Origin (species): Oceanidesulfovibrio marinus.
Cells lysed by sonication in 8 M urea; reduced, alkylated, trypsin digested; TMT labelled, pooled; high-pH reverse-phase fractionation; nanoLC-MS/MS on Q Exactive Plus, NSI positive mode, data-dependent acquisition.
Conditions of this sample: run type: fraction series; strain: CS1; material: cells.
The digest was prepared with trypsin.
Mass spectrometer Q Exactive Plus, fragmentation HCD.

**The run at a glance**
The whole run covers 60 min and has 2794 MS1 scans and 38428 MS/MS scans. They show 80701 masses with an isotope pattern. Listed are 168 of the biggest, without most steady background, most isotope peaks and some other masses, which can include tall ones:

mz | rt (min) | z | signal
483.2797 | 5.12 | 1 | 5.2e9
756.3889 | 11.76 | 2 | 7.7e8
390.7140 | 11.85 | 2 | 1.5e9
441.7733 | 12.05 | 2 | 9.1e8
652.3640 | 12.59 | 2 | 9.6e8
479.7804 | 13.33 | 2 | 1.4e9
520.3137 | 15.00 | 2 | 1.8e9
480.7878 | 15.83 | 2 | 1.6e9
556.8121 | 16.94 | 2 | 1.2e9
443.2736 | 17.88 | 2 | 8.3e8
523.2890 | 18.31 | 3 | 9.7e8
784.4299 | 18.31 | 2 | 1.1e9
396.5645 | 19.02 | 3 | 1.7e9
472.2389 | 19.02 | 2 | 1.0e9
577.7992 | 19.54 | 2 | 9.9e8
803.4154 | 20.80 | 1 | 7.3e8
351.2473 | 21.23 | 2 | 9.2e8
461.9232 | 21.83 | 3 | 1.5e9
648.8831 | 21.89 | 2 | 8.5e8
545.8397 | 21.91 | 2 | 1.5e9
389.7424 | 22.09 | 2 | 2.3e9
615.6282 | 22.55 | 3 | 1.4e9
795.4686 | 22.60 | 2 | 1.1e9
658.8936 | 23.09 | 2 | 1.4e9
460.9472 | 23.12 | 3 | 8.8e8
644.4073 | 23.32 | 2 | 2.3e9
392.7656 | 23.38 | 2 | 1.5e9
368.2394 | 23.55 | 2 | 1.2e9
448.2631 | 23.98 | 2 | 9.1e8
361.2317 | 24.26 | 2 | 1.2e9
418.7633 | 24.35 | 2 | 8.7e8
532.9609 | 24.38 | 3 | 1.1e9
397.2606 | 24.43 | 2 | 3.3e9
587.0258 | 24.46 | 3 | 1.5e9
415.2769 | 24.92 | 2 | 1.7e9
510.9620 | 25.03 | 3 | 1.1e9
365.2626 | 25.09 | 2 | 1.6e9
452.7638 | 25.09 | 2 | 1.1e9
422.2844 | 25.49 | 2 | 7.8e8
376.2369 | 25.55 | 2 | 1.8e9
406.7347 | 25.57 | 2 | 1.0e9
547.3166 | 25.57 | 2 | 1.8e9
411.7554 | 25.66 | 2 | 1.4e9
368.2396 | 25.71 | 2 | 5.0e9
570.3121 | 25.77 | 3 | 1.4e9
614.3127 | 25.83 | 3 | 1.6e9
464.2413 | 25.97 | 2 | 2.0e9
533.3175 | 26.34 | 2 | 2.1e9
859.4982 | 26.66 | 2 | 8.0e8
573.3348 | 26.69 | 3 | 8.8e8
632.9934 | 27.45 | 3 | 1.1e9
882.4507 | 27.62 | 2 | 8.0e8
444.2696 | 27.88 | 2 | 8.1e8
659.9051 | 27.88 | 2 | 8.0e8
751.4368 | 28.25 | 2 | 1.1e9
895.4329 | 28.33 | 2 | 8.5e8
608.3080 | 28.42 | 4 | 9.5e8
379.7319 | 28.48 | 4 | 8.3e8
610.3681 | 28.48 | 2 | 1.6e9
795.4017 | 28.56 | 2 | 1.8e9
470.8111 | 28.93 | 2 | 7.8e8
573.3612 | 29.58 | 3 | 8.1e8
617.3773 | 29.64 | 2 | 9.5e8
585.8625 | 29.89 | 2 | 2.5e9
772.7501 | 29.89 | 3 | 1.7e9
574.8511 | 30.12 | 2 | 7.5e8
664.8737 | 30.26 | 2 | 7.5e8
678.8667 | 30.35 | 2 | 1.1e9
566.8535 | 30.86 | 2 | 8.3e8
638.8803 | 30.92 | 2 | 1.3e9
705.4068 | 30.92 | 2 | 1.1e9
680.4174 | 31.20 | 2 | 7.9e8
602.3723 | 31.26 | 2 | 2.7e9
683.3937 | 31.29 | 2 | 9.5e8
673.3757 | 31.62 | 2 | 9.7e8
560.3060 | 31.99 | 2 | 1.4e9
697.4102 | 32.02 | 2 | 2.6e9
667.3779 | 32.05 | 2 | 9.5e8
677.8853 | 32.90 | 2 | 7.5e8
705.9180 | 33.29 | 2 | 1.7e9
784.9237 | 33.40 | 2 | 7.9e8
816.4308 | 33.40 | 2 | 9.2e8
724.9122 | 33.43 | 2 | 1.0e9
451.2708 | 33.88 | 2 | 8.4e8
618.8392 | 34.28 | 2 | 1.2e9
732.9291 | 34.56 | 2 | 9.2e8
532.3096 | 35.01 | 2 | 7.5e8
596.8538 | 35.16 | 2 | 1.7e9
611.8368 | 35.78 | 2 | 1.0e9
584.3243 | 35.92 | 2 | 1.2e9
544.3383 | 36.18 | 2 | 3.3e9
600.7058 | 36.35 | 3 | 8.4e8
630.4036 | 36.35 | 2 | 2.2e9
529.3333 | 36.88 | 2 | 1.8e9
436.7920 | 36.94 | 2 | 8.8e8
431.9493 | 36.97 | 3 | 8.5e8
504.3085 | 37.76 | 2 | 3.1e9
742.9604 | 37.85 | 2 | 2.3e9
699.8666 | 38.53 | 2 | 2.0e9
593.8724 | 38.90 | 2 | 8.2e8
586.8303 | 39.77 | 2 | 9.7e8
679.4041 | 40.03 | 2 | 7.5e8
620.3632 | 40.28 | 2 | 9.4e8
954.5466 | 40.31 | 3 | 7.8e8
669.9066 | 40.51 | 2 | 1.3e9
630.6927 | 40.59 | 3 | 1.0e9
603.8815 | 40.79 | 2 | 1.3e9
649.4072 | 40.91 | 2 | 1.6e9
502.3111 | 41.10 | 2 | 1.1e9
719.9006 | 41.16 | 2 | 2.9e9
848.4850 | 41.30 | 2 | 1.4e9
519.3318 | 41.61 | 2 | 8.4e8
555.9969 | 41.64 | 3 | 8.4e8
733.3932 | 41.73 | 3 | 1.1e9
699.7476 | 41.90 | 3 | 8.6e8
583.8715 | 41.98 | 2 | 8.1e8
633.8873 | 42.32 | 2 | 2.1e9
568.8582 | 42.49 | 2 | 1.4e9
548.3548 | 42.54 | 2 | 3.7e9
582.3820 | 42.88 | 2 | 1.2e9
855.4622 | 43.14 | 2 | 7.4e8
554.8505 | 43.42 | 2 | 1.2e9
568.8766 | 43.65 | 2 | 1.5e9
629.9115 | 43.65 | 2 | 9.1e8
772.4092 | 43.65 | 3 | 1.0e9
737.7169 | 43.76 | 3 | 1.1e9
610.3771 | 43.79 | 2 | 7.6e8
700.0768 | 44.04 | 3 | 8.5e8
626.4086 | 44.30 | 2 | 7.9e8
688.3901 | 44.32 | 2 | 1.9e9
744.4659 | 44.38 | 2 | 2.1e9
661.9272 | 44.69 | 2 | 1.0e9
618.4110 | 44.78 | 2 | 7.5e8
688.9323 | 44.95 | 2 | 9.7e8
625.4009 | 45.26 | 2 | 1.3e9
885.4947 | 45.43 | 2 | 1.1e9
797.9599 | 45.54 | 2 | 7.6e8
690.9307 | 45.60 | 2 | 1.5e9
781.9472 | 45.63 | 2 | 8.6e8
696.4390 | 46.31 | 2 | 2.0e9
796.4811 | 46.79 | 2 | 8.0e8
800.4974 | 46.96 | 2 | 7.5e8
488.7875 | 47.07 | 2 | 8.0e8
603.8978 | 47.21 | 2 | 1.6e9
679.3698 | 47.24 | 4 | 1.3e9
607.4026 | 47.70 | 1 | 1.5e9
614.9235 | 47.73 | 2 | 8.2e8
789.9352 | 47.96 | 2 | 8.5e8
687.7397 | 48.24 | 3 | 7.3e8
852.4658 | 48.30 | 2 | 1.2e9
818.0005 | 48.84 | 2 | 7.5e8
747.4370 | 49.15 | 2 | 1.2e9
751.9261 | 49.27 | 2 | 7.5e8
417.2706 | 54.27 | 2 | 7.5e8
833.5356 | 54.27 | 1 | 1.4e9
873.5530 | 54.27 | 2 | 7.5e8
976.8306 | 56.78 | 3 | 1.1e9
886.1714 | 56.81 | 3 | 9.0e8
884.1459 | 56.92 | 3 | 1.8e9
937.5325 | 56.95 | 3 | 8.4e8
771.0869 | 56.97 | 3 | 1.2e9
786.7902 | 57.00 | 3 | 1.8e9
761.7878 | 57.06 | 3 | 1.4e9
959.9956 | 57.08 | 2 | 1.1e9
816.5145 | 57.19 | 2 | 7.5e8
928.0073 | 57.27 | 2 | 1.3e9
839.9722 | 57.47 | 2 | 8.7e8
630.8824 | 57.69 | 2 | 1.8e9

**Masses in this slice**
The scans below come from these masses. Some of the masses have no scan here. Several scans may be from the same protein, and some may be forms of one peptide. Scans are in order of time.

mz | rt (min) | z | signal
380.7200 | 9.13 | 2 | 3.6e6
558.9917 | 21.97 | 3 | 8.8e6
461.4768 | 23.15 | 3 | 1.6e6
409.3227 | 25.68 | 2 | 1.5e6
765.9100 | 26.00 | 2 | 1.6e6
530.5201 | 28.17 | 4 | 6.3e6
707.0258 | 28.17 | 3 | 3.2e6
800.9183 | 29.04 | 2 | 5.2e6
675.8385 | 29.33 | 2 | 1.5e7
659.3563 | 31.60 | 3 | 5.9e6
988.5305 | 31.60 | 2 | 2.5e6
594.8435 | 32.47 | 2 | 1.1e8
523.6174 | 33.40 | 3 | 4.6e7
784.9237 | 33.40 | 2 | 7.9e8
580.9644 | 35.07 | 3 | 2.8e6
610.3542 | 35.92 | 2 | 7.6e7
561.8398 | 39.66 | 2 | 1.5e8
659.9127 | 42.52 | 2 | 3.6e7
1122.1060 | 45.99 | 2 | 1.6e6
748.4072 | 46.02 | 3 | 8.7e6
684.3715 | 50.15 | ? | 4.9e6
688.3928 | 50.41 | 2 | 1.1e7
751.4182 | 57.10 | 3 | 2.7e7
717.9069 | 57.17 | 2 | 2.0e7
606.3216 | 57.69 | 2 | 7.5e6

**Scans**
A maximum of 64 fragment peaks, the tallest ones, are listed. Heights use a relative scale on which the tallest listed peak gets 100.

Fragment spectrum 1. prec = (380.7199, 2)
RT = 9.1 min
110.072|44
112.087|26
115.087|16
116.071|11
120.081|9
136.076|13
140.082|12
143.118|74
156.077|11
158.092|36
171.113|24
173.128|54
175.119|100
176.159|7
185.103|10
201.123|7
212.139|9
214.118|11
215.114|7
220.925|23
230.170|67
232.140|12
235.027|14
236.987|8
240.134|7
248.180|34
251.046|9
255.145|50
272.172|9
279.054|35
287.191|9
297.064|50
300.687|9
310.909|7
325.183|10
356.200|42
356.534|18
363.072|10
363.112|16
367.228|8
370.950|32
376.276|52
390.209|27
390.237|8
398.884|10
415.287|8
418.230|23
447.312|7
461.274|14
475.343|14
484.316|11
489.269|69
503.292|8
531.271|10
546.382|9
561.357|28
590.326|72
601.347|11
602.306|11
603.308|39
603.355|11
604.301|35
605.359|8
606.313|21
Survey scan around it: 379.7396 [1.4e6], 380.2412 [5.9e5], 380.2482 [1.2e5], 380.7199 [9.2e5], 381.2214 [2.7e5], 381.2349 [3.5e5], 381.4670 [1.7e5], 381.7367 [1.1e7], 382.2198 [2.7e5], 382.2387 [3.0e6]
Possible identities:
1) AVSLSGAR	95%
Protein: D-alanine--D-alanine ligase (ddl, A0ABX6NGQ0)
Assigned peaks: y1 175.119, a2 143.118, y6 590.326, y1-NH3 158.092, y4 390.209, imm(R-NH3) 112.087, b2 171.113, y5 503.292, b3-H2O 240.134

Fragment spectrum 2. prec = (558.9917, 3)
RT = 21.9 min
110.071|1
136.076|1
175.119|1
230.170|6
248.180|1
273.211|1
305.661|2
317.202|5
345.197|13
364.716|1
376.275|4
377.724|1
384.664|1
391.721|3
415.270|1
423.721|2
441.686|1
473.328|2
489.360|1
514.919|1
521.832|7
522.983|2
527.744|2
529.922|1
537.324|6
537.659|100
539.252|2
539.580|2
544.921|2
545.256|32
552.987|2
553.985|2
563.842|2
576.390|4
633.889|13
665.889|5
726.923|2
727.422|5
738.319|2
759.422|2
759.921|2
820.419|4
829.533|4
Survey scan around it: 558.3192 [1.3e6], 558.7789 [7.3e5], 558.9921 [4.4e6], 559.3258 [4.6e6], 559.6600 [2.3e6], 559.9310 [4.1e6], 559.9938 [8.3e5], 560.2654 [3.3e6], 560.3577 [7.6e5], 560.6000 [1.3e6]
Possible identities:
1) (tmt)-DPTM(ox)RPGVSIK(tmt)	99%
Protein: Uncharacterized protein (E8L03_00545, A0ABX6ND53)
Assigned peaks: p-CH4SO+++ 537.659, b1 345.197, y10-CH4SO++ 633.889, intact tag 230.170, a1 317.202, y10++ 665.889, y1 376.275, y3 576.390, y6 829.533, b5++ 423.721, p-H2O+++ 552.987, y2 489.360, y6++ 415.270

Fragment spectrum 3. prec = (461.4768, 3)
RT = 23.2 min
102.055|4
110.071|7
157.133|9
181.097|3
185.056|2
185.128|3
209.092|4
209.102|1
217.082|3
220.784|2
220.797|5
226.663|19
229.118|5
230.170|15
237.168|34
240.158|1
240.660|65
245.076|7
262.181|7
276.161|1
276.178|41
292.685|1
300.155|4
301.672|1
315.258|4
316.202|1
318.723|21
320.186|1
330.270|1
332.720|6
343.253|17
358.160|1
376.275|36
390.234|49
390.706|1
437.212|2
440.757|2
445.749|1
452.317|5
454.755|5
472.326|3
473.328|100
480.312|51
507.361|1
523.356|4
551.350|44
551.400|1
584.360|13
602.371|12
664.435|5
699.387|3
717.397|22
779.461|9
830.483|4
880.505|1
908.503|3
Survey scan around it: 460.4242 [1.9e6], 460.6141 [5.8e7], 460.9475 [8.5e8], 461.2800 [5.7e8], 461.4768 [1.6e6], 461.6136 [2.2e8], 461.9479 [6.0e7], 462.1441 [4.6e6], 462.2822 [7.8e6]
Possible identities: unidentified
Seems to contain ions of: (tmt)-LHAIDEPK(tmt), charge 3, m/z 460.95; its peaks: y1 376.275, y2 473.328, b2 480.312, b3 551.350, y3 602.371, b4 664.435, y4 717.397, b5 779.461, y5 830.483, b6 908.503

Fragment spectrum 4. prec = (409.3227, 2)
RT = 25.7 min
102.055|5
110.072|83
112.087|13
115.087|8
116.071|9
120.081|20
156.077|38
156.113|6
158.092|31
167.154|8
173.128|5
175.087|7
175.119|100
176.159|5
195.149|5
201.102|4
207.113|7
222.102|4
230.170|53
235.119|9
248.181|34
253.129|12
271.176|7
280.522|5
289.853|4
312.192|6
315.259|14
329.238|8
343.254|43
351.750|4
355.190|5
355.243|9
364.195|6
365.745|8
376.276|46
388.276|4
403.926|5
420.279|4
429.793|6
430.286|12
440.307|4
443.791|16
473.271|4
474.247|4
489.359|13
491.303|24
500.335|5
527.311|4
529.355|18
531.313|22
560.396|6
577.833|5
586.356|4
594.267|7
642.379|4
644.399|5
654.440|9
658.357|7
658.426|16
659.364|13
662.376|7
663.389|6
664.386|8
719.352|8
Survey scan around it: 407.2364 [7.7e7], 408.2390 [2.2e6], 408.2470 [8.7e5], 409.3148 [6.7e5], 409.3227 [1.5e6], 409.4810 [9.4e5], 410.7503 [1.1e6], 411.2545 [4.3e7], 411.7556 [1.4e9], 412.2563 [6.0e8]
Possible identities: none found

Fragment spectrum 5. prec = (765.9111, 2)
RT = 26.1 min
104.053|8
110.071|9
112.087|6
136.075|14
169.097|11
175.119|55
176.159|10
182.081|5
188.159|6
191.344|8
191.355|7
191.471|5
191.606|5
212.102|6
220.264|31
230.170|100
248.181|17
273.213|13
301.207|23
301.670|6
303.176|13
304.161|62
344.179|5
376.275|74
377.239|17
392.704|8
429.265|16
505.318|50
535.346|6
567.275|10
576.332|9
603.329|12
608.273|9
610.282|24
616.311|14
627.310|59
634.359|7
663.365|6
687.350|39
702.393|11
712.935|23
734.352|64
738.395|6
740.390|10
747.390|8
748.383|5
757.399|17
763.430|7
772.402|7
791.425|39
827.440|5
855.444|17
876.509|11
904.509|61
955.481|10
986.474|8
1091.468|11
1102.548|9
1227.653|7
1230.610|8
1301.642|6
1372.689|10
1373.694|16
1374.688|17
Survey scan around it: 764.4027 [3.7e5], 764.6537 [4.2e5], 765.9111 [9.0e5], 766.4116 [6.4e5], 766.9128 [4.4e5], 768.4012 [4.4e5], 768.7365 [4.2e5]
Possible identities:
1) (tmt)-AQFSQIPPEER	99%
Protein: ABC transporter substrate-binding protein (DQK91_02325, A0A6P1ZQC5)
Assigned peaks: intact tag 230.170, y2 304.161, b6 904.509, y5 627.310, y1 175.119, b5 791.425, y5-NH3 610.282, b1 301.207, p-NH3++ 757.399, b2 429.265, a1 273.213, a6 876.509, y6 740.390, y8 955.481, b3 576.332, y9 1102.548, y10 1230.610, b9 1227.653, a5 763.430, b4 663.365, imm(R-NH3) 112.087

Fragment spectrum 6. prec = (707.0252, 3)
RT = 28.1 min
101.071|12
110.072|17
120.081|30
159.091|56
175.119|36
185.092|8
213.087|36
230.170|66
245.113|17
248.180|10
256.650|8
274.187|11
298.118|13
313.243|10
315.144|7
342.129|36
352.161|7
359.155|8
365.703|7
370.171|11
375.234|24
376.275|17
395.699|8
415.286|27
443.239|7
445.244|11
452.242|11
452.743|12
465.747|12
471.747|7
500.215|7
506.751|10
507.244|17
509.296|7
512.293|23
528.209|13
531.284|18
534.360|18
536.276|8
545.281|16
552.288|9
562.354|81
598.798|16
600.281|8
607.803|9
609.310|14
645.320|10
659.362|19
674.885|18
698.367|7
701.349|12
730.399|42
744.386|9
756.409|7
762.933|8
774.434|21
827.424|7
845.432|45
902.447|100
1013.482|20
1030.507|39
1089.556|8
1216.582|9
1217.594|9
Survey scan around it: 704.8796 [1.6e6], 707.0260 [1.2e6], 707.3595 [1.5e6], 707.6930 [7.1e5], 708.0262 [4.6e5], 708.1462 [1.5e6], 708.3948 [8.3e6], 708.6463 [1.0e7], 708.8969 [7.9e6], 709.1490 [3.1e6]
Possible identities:
1) FGK(tmt)PDEWQGDAFHTVR	99%
Protein: Uncharacterized protein (E8L03_00545, A0ABX6ND53)
Assigned peaks: y8 902.447, b3 562.354, intact tag 230.170, imm(W) 159.091, y7 845.432, y6 730.399, y9 1030.507, internal PDE 342.129, y1 175.119, internal PD 213.087, imm(F) 120.081, internal GK(tmt) 415.286, y3 375.234, y4 512.293, b5 774.434, y9-NH3 1013.482, y5 659.362, a3 534.360, imm(H) 110.072, y9-NH3++ 507.244, b7++ 545.281, b8++ 609.310, internal PDEW 528.209, b6++ M+1 452.743, imm(Q) 101.071, p-NH3+++ 701.349, b6++ 452.242, y2 274.187, y9-H2O++ 506.751, y10 M+1 1217.594, y10 1216.582, y4++ 256.650, b7 1089.556, internal PD-CO 185.092, y10-NH3++ 600.281, b7-H2O++ 536.276, y6++ 365.703, internal WQ 315.144, b6-H2O++ 443.239

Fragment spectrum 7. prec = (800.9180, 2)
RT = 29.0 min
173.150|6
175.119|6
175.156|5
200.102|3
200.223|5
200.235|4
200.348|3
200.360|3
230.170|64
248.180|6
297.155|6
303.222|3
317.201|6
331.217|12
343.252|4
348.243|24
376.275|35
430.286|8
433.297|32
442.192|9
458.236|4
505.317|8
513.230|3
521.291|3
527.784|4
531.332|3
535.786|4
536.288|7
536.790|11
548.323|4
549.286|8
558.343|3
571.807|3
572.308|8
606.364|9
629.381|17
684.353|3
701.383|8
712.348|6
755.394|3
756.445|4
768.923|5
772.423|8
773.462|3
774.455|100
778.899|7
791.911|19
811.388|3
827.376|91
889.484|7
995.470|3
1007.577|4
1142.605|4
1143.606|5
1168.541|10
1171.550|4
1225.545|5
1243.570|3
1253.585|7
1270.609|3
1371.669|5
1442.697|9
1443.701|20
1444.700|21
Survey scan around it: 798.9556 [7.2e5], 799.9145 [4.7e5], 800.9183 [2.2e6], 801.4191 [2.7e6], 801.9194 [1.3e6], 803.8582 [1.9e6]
Possible identities:
1) (tmt)-TW(diox)YDPATEK(tmt)	90%
Protein: BMP family ABC transporter substrate-binding protein (DQK91_01575, A0A6P1ZQ49)
Assigned peaks: y5 774.455, b4 827.376, intact tag 230.170, y1 376.275, p-H2O++ 791.911, b1 331.217, y3 606.364, b2 549.286, y2 505.317, y6 889.484, y8-NH3 1253.585, b3 712.348, b8 1225.545, y5-H2O 756.445, a3 684.353, y8 1270.609, b6 995.470, a1 303.222, a2 521.291

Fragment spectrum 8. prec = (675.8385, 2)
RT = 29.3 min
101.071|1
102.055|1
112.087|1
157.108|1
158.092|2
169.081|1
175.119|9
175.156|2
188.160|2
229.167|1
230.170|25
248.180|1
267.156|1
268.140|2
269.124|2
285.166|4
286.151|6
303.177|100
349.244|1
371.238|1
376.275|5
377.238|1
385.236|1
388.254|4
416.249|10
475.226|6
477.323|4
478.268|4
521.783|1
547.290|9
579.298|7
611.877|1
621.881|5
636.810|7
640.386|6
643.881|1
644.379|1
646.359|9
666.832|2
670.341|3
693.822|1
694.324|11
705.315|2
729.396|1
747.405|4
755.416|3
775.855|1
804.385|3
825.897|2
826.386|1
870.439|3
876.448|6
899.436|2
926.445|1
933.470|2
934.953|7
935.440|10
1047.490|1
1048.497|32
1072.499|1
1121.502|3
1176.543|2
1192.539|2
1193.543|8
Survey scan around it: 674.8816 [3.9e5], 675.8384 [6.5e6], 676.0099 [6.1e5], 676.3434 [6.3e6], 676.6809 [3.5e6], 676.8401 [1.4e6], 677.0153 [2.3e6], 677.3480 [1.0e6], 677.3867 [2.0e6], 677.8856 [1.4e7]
Possible identities:
1) (tmt)-WMVTEGDQR	99%
Protein: Uncharacterized protein (E8L03_00545, A0ABX6ND53)
Assigned peaks: y2 303.177, b7 1048.497, intact tag 230.170, b1 416.249, b3 646.359, b2 547.290, y1 175.119, b5 876.448, y2-NH3 286.151, y4 475.226, b4 747.405, y2-H2O 285.166, a1 388.254, y7 804.385, y1-NH3 158.092, y6 705.315, p-H2O++ 666.832, b6 933.470, imm(E) 102.055, imm(Q) 101.071, imm(R-NH3) 112.087, y1-H2O 157.108, b4-H2O 729.396

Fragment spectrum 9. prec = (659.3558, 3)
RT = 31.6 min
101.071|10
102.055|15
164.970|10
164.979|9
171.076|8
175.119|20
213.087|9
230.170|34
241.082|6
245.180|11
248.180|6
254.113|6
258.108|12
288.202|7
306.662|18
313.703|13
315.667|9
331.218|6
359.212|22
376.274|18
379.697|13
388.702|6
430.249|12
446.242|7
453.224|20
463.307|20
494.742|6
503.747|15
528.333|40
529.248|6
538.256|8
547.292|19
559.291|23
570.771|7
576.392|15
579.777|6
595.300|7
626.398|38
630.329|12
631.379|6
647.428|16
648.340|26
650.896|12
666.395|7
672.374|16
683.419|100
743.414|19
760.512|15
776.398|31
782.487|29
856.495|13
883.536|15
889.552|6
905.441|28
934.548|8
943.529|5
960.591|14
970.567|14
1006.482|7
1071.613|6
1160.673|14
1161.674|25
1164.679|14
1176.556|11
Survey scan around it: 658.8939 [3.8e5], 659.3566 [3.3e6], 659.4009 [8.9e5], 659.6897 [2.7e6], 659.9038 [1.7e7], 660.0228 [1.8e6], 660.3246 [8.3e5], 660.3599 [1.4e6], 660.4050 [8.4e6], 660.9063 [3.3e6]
Possible identities:
1) (tmt)-TDTTQETSTVGPLQIR	99%
Protein: 3-hydroxyacyl-[acyl-carrier-protein] dehydratase FabZ (fabZ, A0A6P1ZAL8)
Assigned peaks: y6 683.419, y5 626.398, intact tag 230.170, b5 776.398, y7 782.487, b6 905.441, b4 648.340, y1 175.119, b3 547.292, y8 883.536, imm(E) 102.055, y9 970.567, y5++ 313.703, internal QE 258.108, b4-H2O 630.329, b9-H2O 1176.556, imm(Q) 101.071, y2 288.202, b2 446.242, y6-NH3 666.395, b7 1006.482, y10 1071.613, b1 331.218
Another precursor seems to contribute: (tmt)-EAELALSK(tmt), charge 2, m/z 659.90; its peaks: y1 376.274, b2 430.249, y2 463.307, b3 559.291, y3 576.392, y4 647.428, b4 672.374, b5 743.414, y5 760.512, b6 856.495, y6 889.552, b7 943.529, y7 960.591

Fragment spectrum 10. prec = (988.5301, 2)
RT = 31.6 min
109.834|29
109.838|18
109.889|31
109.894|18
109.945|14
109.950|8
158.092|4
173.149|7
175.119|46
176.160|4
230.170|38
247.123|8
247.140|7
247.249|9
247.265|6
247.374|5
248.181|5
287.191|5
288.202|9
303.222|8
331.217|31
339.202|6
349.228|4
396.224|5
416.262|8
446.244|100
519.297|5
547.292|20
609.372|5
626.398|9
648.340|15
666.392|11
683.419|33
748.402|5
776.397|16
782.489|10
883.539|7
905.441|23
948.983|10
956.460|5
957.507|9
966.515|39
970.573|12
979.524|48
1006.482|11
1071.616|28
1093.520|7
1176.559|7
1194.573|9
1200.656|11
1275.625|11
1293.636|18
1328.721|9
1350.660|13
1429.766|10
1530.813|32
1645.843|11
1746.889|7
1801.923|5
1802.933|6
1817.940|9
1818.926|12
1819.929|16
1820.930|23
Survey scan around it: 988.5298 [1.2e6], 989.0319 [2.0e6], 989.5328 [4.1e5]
Same neutral mass as scan 9, at another charge and at about the same time. Shared peaks include scan 9's y1, y2, y5, y6, y7, y8, y9 and y10.
Possible identities:
1) (tmt)-TDTTQETSTVGPLQIR	99%
Protein: 3-hydroxyacyl-[acyl-carrier-protein] dehydratase FabZ (fabZ, A0A6P1ZAL8)
Assigned peaks: b2 446.244, p-H2O++ 979.524, y1 175.119, intact tag 230.170, y6 683.419, y14 1530.813, b1 331.217, y10 1071.616, b6 905.441, b3 547.292, b10 1293.636, b5 776.397, b4 648.340, b11 1350.660, y9 970.573, b7 1006.482, y11 1200.656, y15 1645.843, b10-H2O 1275.625, y6-NH3 666.392, y13 1429.766, y7 782.489, y5 626.398, b9 1194.573, y12 1328.721, y2 288.202, a1 303.222, y3 416.262, b9-H2O 1176.559, y8 883.539, b8 1093.520, internal PLQ 339.202, b15 M+1 1802.933, a5 748.402, y5-NH3 609.372, internal GPLQ 396.224, a3 519.297, b15 1801.923, y1-NH3 158.092

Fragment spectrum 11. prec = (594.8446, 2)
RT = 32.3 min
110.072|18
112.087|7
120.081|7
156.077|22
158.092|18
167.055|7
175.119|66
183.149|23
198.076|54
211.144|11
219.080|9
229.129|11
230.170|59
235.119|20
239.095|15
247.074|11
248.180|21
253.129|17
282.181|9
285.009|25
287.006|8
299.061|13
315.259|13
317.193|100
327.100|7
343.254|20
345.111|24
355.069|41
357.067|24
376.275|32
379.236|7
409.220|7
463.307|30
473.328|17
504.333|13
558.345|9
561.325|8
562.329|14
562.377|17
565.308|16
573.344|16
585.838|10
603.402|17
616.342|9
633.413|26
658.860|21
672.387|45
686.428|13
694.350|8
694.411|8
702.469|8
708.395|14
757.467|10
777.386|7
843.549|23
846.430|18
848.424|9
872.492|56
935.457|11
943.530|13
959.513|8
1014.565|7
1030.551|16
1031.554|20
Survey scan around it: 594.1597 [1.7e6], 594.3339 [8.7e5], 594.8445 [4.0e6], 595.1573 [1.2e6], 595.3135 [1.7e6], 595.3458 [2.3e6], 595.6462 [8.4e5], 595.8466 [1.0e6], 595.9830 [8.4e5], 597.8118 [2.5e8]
Possible identities:
1) (tmt)-LTELADAAR	99%
Protein: D-alanine--D-alanine ligase (ddl, A0ABX6NGQ0)
Assigned peaks: y3 317.193, y1 175.119, intact tag 230.170, b6 872.492, b1 343.254, y1-NH3 158.092, y8 846.430, b3 573.344, b7 943.530, b4 686.428, a1 315.259, y2-NH3 229.129, b5 757.467, p-H2O++ 585.838, y6 616.342, imm(R-NH3) 112.087, b8 1014.565

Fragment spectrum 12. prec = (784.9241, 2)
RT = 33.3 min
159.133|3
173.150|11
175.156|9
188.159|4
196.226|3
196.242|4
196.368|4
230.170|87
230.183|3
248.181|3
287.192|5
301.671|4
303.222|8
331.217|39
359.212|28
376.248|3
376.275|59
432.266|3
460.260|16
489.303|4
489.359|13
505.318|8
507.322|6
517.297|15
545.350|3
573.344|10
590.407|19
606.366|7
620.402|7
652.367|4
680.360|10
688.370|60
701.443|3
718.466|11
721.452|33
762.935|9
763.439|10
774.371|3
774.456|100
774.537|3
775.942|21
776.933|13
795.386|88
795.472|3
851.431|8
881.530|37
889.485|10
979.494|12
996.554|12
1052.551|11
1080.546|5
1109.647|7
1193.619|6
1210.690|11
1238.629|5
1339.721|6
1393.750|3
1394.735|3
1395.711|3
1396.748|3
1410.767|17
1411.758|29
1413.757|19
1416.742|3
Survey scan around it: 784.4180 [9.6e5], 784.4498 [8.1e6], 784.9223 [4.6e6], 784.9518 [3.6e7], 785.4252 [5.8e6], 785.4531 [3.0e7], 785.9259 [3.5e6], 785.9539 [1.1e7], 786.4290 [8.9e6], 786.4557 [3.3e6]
Compared with scan 7, this peptide measures about 31.99 Da lighter. The peaks in common include scan 7's b1, y1, y2, y3, y5 and y6. Moved by the same mass: scan 7's b2 to 517.297, b3 to 680.360, b4 to 795.386, y8 to 1238.629.
Possible identities:
1) (tmt)-TWYDPATEK(tmt)	99%
Protein: BMP family ABC transporter substrate-binding protein (DQK91_01575, A0A6P1ZQ49)
Assigned peaks: y5 774.456, b4 795.386, intact tag 230.170, y1 376.275, b1 331.217, b2 517.297, y7 1052.551, b3 680.360, y6 889.485, a1 303.222, y2 505.318, y3 606.366, y8 1238.629, a3 652.367, a2 489.303
Another precursor seems to contribute: (tmt)-ETLDYQTLK(tmt), charge 2, m/z 784.95; its peaks: b2 460.260, y2 489.359, b3 573.344, y3 590.407, b4 688.370, y4 718.466, b5 851.431, y5 881.530, b6 979.494, y6 996.554, b7 1080.546, y7 1109.647, b8 1193.619, y8 1210.690

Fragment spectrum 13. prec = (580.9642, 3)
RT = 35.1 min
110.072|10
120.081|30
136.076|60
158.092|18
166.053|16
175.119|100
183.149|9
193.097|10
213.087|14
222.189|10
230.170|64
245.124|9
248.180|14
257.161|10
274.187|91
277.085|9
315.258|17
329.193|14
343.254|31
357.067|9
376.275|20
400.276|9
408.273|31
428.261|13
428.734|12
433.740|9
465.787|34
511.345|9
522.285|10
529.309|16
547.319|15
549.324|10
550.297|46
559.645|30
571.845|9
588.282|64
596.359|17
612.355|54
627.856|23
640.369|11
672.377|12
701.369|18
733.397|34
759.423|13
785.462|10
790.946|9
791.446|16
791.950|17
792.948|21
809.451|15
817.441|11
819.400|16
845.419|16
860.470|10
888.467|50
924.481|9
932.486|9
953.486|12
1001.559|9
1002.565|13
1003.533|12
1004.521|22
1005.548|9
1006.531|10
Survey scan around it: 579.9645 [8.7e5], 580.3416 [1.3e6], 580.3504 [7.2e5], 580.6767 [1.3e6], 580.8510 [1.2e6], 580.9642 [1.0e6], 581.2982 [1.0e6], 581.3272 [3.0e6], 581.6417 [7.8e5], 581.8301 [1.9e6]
Possible identities:
1) (tmt)-DENISGYGFTVGPR	99%
Protein: Outer membrane protein beta-barrel domain-containing protein (DQK91_00425, A0A6P1ZMB0)
Assigned peaks: y1 175.119, b3 588.282, intact tag 230.170, imm(Y) 136.076, y7 733.397, imm(F) 120.081, y1-NH3 158.092, b4 701.369, y5 529.309, b6 845.419, y3 329.193, y4 428.261, y9 953.486

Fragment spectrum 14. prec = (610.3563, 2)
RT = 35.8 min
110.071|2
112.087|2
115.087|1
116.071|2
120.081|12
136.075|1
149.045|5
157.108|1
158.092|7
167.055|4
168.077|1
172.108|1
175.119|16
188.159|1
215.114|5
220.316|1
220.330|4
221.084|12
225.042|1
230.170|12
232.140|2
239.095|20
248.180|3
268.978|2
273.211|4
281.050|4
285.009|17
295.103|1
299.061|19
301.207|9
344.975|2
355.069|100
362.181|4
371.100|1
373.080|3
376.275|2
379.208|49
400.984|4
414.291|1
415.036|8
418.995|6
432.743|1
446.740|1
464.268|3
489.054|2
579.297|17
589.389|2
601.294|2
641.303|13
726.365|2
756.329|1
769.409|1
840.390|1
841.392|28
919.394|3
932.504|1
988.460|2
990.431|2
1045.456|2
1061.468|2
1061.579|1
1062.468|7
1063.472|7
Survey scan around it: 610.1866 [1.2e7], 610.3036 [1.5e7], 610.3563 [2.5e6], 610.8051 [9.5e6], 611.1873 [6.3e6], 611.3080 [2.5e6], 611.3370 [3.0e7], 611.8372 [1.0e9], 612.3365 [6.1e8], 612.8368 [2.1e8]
Possible identities:
1) (tmt)-ALFENAGLR	90%
Protein: D-alanine--D-alanine ligase (ddl, A0ABX6NGQ0)
Assigned peaks: y1 175.119, imm(F) 120.081, intact tag 230.170, b1 301.207, y1-NH3 158.092, a1 273.211, imm(R-NH3) 112.087, b7 932.504, y1-H2O 157.108, b2 414.291
Another precursor seems to contribute: (tmt)-AYDFDFGR, charge 2, m/z 610.30; its peaks: y2 232.140, y3 379.208, b2 464.268, b3 579.297, y5 641.303, b4 726.365, y6 756.329, b5 841.392, y7 919.394, b6 988.460

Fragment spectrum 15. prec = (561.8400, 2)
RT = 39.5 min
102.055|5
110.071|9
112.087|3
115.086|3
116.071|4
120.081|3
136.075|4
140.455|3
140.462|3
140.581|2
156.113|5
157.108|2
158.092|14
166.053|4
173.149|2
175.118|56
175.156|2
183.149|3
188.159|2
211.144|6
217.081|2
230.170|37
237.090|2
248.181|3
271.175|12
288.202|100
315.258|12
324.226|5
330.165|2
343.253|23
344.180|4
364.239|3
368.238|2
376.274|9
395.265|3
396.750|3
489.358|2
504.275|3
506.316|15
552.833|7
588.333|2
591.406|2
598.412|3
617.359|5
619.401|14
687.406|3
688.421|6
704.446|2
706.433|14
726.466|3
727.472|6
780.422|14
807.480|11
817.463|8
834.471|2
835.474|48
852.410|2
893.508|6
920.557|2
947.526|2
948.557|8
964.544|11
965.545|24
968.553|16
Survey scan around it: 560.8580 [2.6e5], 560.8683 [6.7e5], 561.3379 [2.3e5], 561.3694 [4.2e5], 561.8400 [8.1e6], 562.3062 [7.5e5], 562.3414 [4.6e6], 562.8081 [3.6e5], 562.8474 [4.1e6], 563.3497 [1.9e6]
Possible identities:
1) (tmt)-LYLSELR	99%
Protein: ABC transporter substrate-binding protein (DQK91_02325, A0A6P1ZQC5)
Assigned peaks: y2 288.202, y1 175.118, b5 835.474, intact tag 230.170, b1 343.253, b2 506.316, y6 780.422, b3 619.401, y1-NH3 158.092, b4 706.433, y2-NH3 271.175, a1 315.258, a5 807.480, b5-H2O 817.463, b6 948.557, p-H2O++ 552.833, b4-H2O 688.421, imm(E) 102.055, y5 617.359, imm(Y) 136.075, imm(R-NH3) 112.087, y4 504.275, internal SE 217.081, internal LSE 330.165, y1-H2O 157.108, a6 920.557, a3 591.406

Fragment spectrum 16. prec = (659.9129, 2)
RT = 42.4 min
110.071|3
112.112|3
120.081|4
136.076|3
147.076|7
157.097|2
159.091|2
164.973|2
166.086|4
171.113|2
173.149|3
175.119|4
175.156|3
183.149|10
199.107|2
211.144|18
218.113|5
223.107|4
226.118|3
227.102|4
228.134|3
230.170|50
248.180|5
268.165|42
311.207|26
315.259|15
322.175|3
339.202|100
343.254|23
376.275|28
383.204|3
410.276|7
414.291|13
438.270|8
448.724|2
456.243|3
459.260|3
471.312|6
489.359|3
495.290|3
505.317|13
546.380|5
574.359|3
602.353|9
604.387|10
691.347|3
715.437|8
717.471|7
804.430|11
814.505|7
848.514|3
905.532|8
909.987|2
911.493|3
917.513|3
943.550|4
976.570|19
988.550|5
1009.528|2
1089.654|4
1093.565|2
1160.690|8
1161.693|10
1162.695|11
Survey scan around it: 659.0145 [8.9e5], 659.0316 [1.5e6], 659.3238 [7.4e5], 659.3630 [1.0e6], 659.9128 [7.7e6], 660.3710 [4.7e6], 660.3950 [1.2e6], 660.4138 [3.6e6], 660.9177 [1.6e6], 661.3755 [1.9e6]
Possible identities:
1) (tmt)-IAGMLVEK(tmt)	99%
Protein: Divalent-cation tolerance protein CutA (DQK91_09385, A0A6P1ZGH3)
Assigned peaks: intact tag 230.170, y1 376.275, b1 343.254, y7 976.570, a1 315.259, b2 414.291, y2 505.317, y3 604.387, b4 602.353, b5 715.437, y6 905.532, b6 814.505, y4 717.471, b3 471.312, b7 943.550, y5 848.514, a4 574.359

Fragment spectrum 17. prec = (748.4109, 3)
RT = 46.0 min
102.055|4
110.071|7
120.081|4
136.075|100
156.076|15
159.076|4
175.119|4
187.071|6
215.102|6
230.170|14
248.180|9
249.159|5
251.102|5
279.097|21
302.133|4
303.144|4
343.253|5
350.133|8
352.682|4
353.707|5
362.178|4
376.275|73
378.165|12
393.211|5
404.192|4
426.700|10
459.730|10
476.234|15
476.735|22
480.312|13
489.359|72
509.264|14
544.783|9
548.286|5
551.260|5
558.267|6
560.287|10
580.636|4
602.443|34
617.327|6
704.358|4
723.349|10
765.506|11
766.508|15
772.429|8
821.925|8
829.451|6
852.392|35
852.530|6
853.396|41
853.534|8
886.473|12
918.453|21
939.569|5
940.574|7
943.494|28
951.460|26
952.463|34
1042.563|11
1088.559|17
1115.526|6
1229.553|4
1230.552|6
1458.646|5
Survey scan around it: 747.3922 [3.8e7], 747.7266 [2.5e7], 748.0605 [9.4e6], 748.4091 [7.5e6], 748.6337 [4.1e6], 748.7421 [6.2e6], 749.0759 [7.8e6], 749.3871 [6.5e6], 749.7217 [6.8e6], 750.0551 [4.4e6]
Possible identities:
1) (tmt)-NC(cam)LSVDVAIVGGGPSGLTAAR	90%
Protein: Thiamine thiazole synthase (thi4, A0A6P1ZGD2)
Assigned peaks: y11 943.494, b6 918.453, b8 1088.559, intact tag 230.170, y10 886.473, y12 1042.563, y8 772.429, b3 617.327, y9 829.451, b4 704.358, y1 175.119
Another precursor seems to contribute: (tmt)-DNTYEVYDASSYILK(tmt), charge 3, m/z 747.06; its peaks: y1 376.275, y2 489.359, b3 560.287, y3 602.443, b4 723.349, y4 765.506, b5 852.392, y6 939.569, b6 951.460, b8 1229.553

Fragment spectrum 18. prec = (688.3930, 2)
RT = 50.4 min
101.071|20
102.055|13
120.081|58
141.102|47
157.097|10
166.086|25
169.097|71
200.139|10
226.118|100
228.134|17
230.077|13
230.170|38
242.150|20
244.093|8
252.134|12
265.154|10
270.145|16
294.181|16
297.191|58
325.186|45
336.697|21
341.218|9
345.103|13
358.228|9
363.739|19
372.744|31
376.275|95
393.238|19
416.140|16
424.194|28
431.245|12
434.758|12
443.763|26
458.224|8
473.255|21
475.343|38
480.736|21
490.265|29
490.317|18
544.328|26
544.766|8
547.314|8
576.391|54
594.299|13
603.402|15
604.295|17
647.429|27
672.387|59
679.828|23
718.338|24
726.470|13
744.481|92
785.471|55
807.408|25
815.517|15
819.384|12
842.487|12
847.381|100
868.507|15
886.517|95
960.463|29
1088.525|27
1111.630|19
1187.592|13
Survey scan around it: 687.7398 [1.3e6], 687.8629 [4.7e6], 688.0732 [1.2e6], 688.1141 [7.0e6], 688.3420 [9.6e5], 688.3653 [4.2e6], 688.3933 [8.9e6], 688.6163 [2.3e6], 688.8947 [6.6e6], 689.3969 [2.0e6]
Possible identities:
1) (tmt)-SNIQLTPAGVF	99%
Protein: Hydro-lyase (E8L03_06735, A0ABX6NFU8)
Assigned peaks: internal PAG 226.118, b6 886.517, b4 672.387, imm(F) 120.081, b5 785.471, internal PAGV 325.186, intact tag 230.170, y5 490.265, b3 544.328, y1 166.086, imm(Q) 101.071, b9 1111.630, internal AGV 228.134, internal TPA 270.145, b6-H2O 868.507, internal TPA-H2O 252.134, b2 431.245, y2 265.154

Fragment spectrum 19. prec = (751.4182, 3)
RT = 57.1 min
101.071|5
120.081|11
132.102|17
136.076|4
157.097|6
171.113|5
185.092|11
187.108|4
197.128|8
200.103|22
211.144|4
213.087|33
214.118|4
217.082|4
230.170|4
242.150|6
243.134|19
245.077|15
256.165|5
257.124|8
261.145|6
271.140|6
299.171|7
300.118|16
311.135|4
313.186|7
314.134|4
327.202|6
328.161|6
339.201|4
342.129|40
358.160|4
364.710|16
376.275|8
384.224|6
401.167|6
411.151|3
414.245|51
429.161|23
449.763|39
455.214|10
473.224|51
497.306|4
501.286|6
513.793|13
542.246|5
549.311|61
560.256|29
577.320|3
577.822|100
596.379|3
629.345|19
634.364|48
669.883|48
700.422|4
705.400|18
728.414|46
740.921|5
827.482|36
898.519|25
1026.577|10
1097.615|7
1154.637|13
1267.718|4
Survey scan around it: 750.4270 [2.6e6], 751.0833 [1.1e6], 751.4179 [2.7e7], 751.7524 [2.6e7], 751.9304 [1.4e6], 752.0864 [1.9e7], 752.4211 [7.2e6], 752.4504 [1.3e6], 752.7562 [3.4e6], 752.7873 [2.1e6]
Possible identities:
1) (tmt)-VGDQVVAQAGLAAALVSPDEI	99%
Protein: 3-hydroxyacyl-[acyl-carrier-protein] dehydratase FabZ (fabZ, A0A6P1ZAL8)
Assigned peaks: y4 473.224, b5 728.414, internal PDE 342.129, b6 827.482, y5 560.256, b7 898.519, internal SPDE 429.161, y2-H2O 243.134, b4 629.345, y1 132.102, internal SPD 300.118, b10 1154.637, y4-H2O 455.214, b8 1026.577, internal QAG 257.124, internal AGLA 313.186, internal VAQ 299.171, b9 1097.615, internal AGL 242.150, b3 501.286, y2 261.145, internal QVV 327.202, internal AQA 271.140, internal AQAG 328.161, y5-H2O 542.246, imm(Q) 101.071, internal LAA 256.165, a5 700.422, intact tag 230.170, b11 1267.718, internal AAA 214.118, y3-H2O 358.160

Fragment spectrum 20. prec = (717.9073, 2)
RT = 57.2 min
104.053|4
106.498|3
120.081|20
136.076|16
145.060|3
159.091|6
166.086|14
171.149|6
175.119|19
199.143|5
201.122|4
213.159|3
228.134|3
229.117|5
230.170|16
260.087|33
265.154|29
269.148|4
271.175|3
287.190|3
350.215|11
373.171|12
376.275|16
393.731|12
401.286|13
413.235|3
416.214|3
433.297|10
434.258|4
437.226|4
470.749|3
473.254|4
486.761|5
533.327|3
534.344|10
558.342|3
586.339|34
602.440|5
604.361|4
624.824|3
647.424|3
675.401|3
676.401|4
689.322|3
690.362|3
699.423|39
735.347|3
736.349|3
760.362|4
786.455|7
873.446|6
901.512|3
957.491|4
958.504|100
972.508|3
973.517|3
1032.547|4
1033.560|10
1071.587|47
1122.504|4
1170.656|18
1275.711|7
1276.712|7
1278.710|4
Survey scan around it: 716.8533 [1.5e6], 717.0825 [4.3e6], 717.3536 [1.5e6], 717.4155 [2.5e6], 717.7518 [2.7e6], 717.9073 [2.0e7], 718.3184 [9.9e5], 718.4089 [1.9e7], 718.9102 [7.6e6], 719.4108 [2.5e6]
Possible identities:
1) (tmt)-ENIISGDLVVF	99%
Protein: BMP family ABC transporter substrate-binding protein (DQK91_01575, A0A6P1ZQ49)
Assigned peaks: b7 958.504, b8 1071.587, b4 699.423, b3 586.339, internal SGD 260.087, y2 265.154, imm(F) 120.081, b9 1170.656, intact tag 230.170, y1 166.086, internal ISGD 373.171, b5 786.455, internal VV-CO 171.149, internal VV 199.143, internal DL 229.117, b2 473.254, internal IS 201.122, a3 558.342, internal NI 228.134, internal LV 213.159, internal SG 145.060

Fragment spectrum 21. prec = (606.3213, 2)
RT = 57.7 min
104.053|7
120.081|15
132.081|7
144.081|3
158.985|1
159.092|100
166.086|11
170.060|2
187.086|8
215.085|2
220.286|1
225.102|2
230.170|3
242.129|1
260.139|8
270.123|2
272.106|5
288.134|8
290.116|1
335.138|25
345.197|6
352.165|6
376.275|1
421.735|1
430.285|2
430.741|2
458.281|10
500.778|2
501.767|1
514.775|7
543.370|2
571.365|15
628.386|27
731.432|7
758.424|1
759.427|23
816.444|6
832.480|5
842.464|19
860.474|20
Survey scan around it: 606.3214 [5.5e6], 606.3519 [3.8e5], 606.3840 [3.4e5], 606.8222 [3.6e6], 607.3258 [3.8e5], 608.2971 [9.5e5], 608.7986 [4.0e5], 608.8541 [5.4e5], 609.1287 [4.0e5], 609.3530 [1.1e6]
Possible identities:
1) (tmt)-DLLGMTWF	99%
Protein: BMP family ABC transporter substrate-binding protein (DQK91_01575, A0A6P1ZQ49)
Assigned peaks: imm(W) 159.092, b4 628.386, b5 759.427, b6 860.474, b6-H2O 842.464, imm(F) 120.081, b3 571.365, y1 166.086, b2 458.281, internal TW-CO 260.139, internal TW 288.134, a5 731.432, imm(M) 104.053, b1 345.197, y2 352.165, a6 832.480, internal GMT-H2O 272.106, intact tag 230.170, a2 430.285, a3 543.370, internal TW-H2O 270.123, internal GMT 290.116

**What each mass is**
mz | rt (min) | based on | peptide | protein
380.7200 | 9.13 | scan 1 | AVSLSGAR | ddl
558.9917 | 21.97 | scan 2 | (tmt)-DPTM(ox)RPGVSIK(tmt) | Uncharacterized protein (A0ABX6ND53)
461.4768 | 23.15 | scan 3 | unassigned | -
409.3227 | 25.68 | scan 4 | unassigned | -
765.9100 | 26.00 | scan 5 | (tmt)-AQFSQIPPEER | ABC transporter substrate-binding protein (A0A6P1ZQC5)
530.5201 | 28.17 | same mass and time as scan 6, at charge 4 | FGK(tmt)PDEWQGDAFHTVR | Uncharacterized protein (A0ABX6ND53)
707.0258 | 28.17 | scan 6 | FGK(tmt)PDEWQGDAFHTVR | Uncharacterized protein (A0ABX6ND53)
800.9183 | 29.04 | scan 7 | (tmt)-TW(diox)YDPATEK(tmt) | BMP family ABC transporter substrate-binding protein (A0A6P1ZQ49)
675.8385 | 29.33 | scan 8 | (tmt)-WMVTEGDQR | Uncharacterized protein (A0ABX6ND53)
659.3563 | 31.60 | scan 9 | (tmt)-TDTTQETSTVGPLQIR | fabZ
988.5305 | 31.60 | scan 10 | (tmt)-TDTTQETSTVGPLQIR | fabZ
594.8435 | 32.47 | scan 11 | (tmt)-LTELADAAR | ddl
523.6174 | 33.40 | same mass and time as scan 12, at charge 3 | (tmt)-TWYDPATEK(tmt) | BMP family ABC transporter substrate-binding protein (A0A6P1ZQ49)
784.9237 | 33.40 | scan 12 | (tmt)-TWYDPATEK(tmt) | BMP family ABC transporter substrate-binding protein (A0A6P1ZQ49)
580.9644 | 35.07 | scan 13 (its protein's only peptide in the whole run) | (tmt)-DENISGYGFTVGPR | Outer membrane protein beta-barrel domain-containing protein (A0A6P1ZMB0) (rests on one peptide)
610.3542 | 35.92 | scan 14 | (tmt)-ALFENAGLR | ddl
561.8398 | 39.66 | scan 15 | (tmt)-LYLSELR | ABC transporter substrate-binding protein (A0A6P1ZQC5)
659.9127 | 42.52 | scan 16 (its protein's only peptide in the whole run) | (tmt)-IAGMLVEK(tmt) | Divalent-cation tolerance protein CutA (A0A6P1ZGH3) (rests on one peptide)
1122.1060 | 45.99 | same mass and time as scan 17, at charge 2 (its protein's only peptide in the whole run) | (tmt)-NC(cam)LSVDVAIVGGGPSGLTAAR | thi4 (rests on one peptide)
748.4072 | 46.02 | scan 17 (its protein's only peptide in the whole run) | (tmt)-NC(cam)LSVDVAIVGGGPSGLTAAR | thi4 (rests on one peptide)
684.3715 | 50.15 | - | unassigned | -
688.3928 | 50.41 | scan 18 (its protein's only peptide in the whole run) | (tmt)-SNIQLTPAGVF | Hydro-lyase (A0ABX6NFU8) (rests on one peptide)
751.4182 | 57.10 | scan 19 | (tmt)-VGDQVVAQAGLAAALVSPDEI | fabZ
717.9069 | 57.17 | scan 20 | (tmt)-ENIISGDLVVF | BMP family ABC transporter substrate-binding protein (A0A6P1ZQ49)
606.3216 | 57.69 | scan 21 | (tmt)-DLLGMTWF | BMP family ABC transporter substrate-binding protein (A0A6P1ZQ49)

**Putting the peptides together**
- Scans 1, 11 and 14: 3 peptides of D-alanine--D-alanine ligase (ddl, A0ABX6NGQ0). These scans cover residues 15-22, 44-52 and 101-109 of its 301 residues.
- Scans 2, 6 and 8: 3 peptides of Uncharacterized protein (E8L03_00545, A0ABX6ND53). These scans cover residues 128-143, 147-155 and 165-175 of its 218 residues.
- Scans 5 and 15: 2 peptides of ABC transporter substrate-binding protein (DQK91_02325, A0A6P1ZQC5). These scans cover residues 167-173 and 181-191 of its 317 residues.
- Scans 7, 12, 20 and 21: 3 peptides of BMP family ABC transporter substrate-binding protein (DQK91_01575, A0A6P1ZQ49). These scans cover residues 190-198, 307-317 and 340-347 of its 356 residues.
- Scans 9, 10 and 19: 2 peptides of 3-hydroxyacyl-[acyl-carrier-protein] dehydratase FabZ (fabZ, A0A6P1ZAL8). These scans cover residues 2-17 and 138-158 of its 158 residues.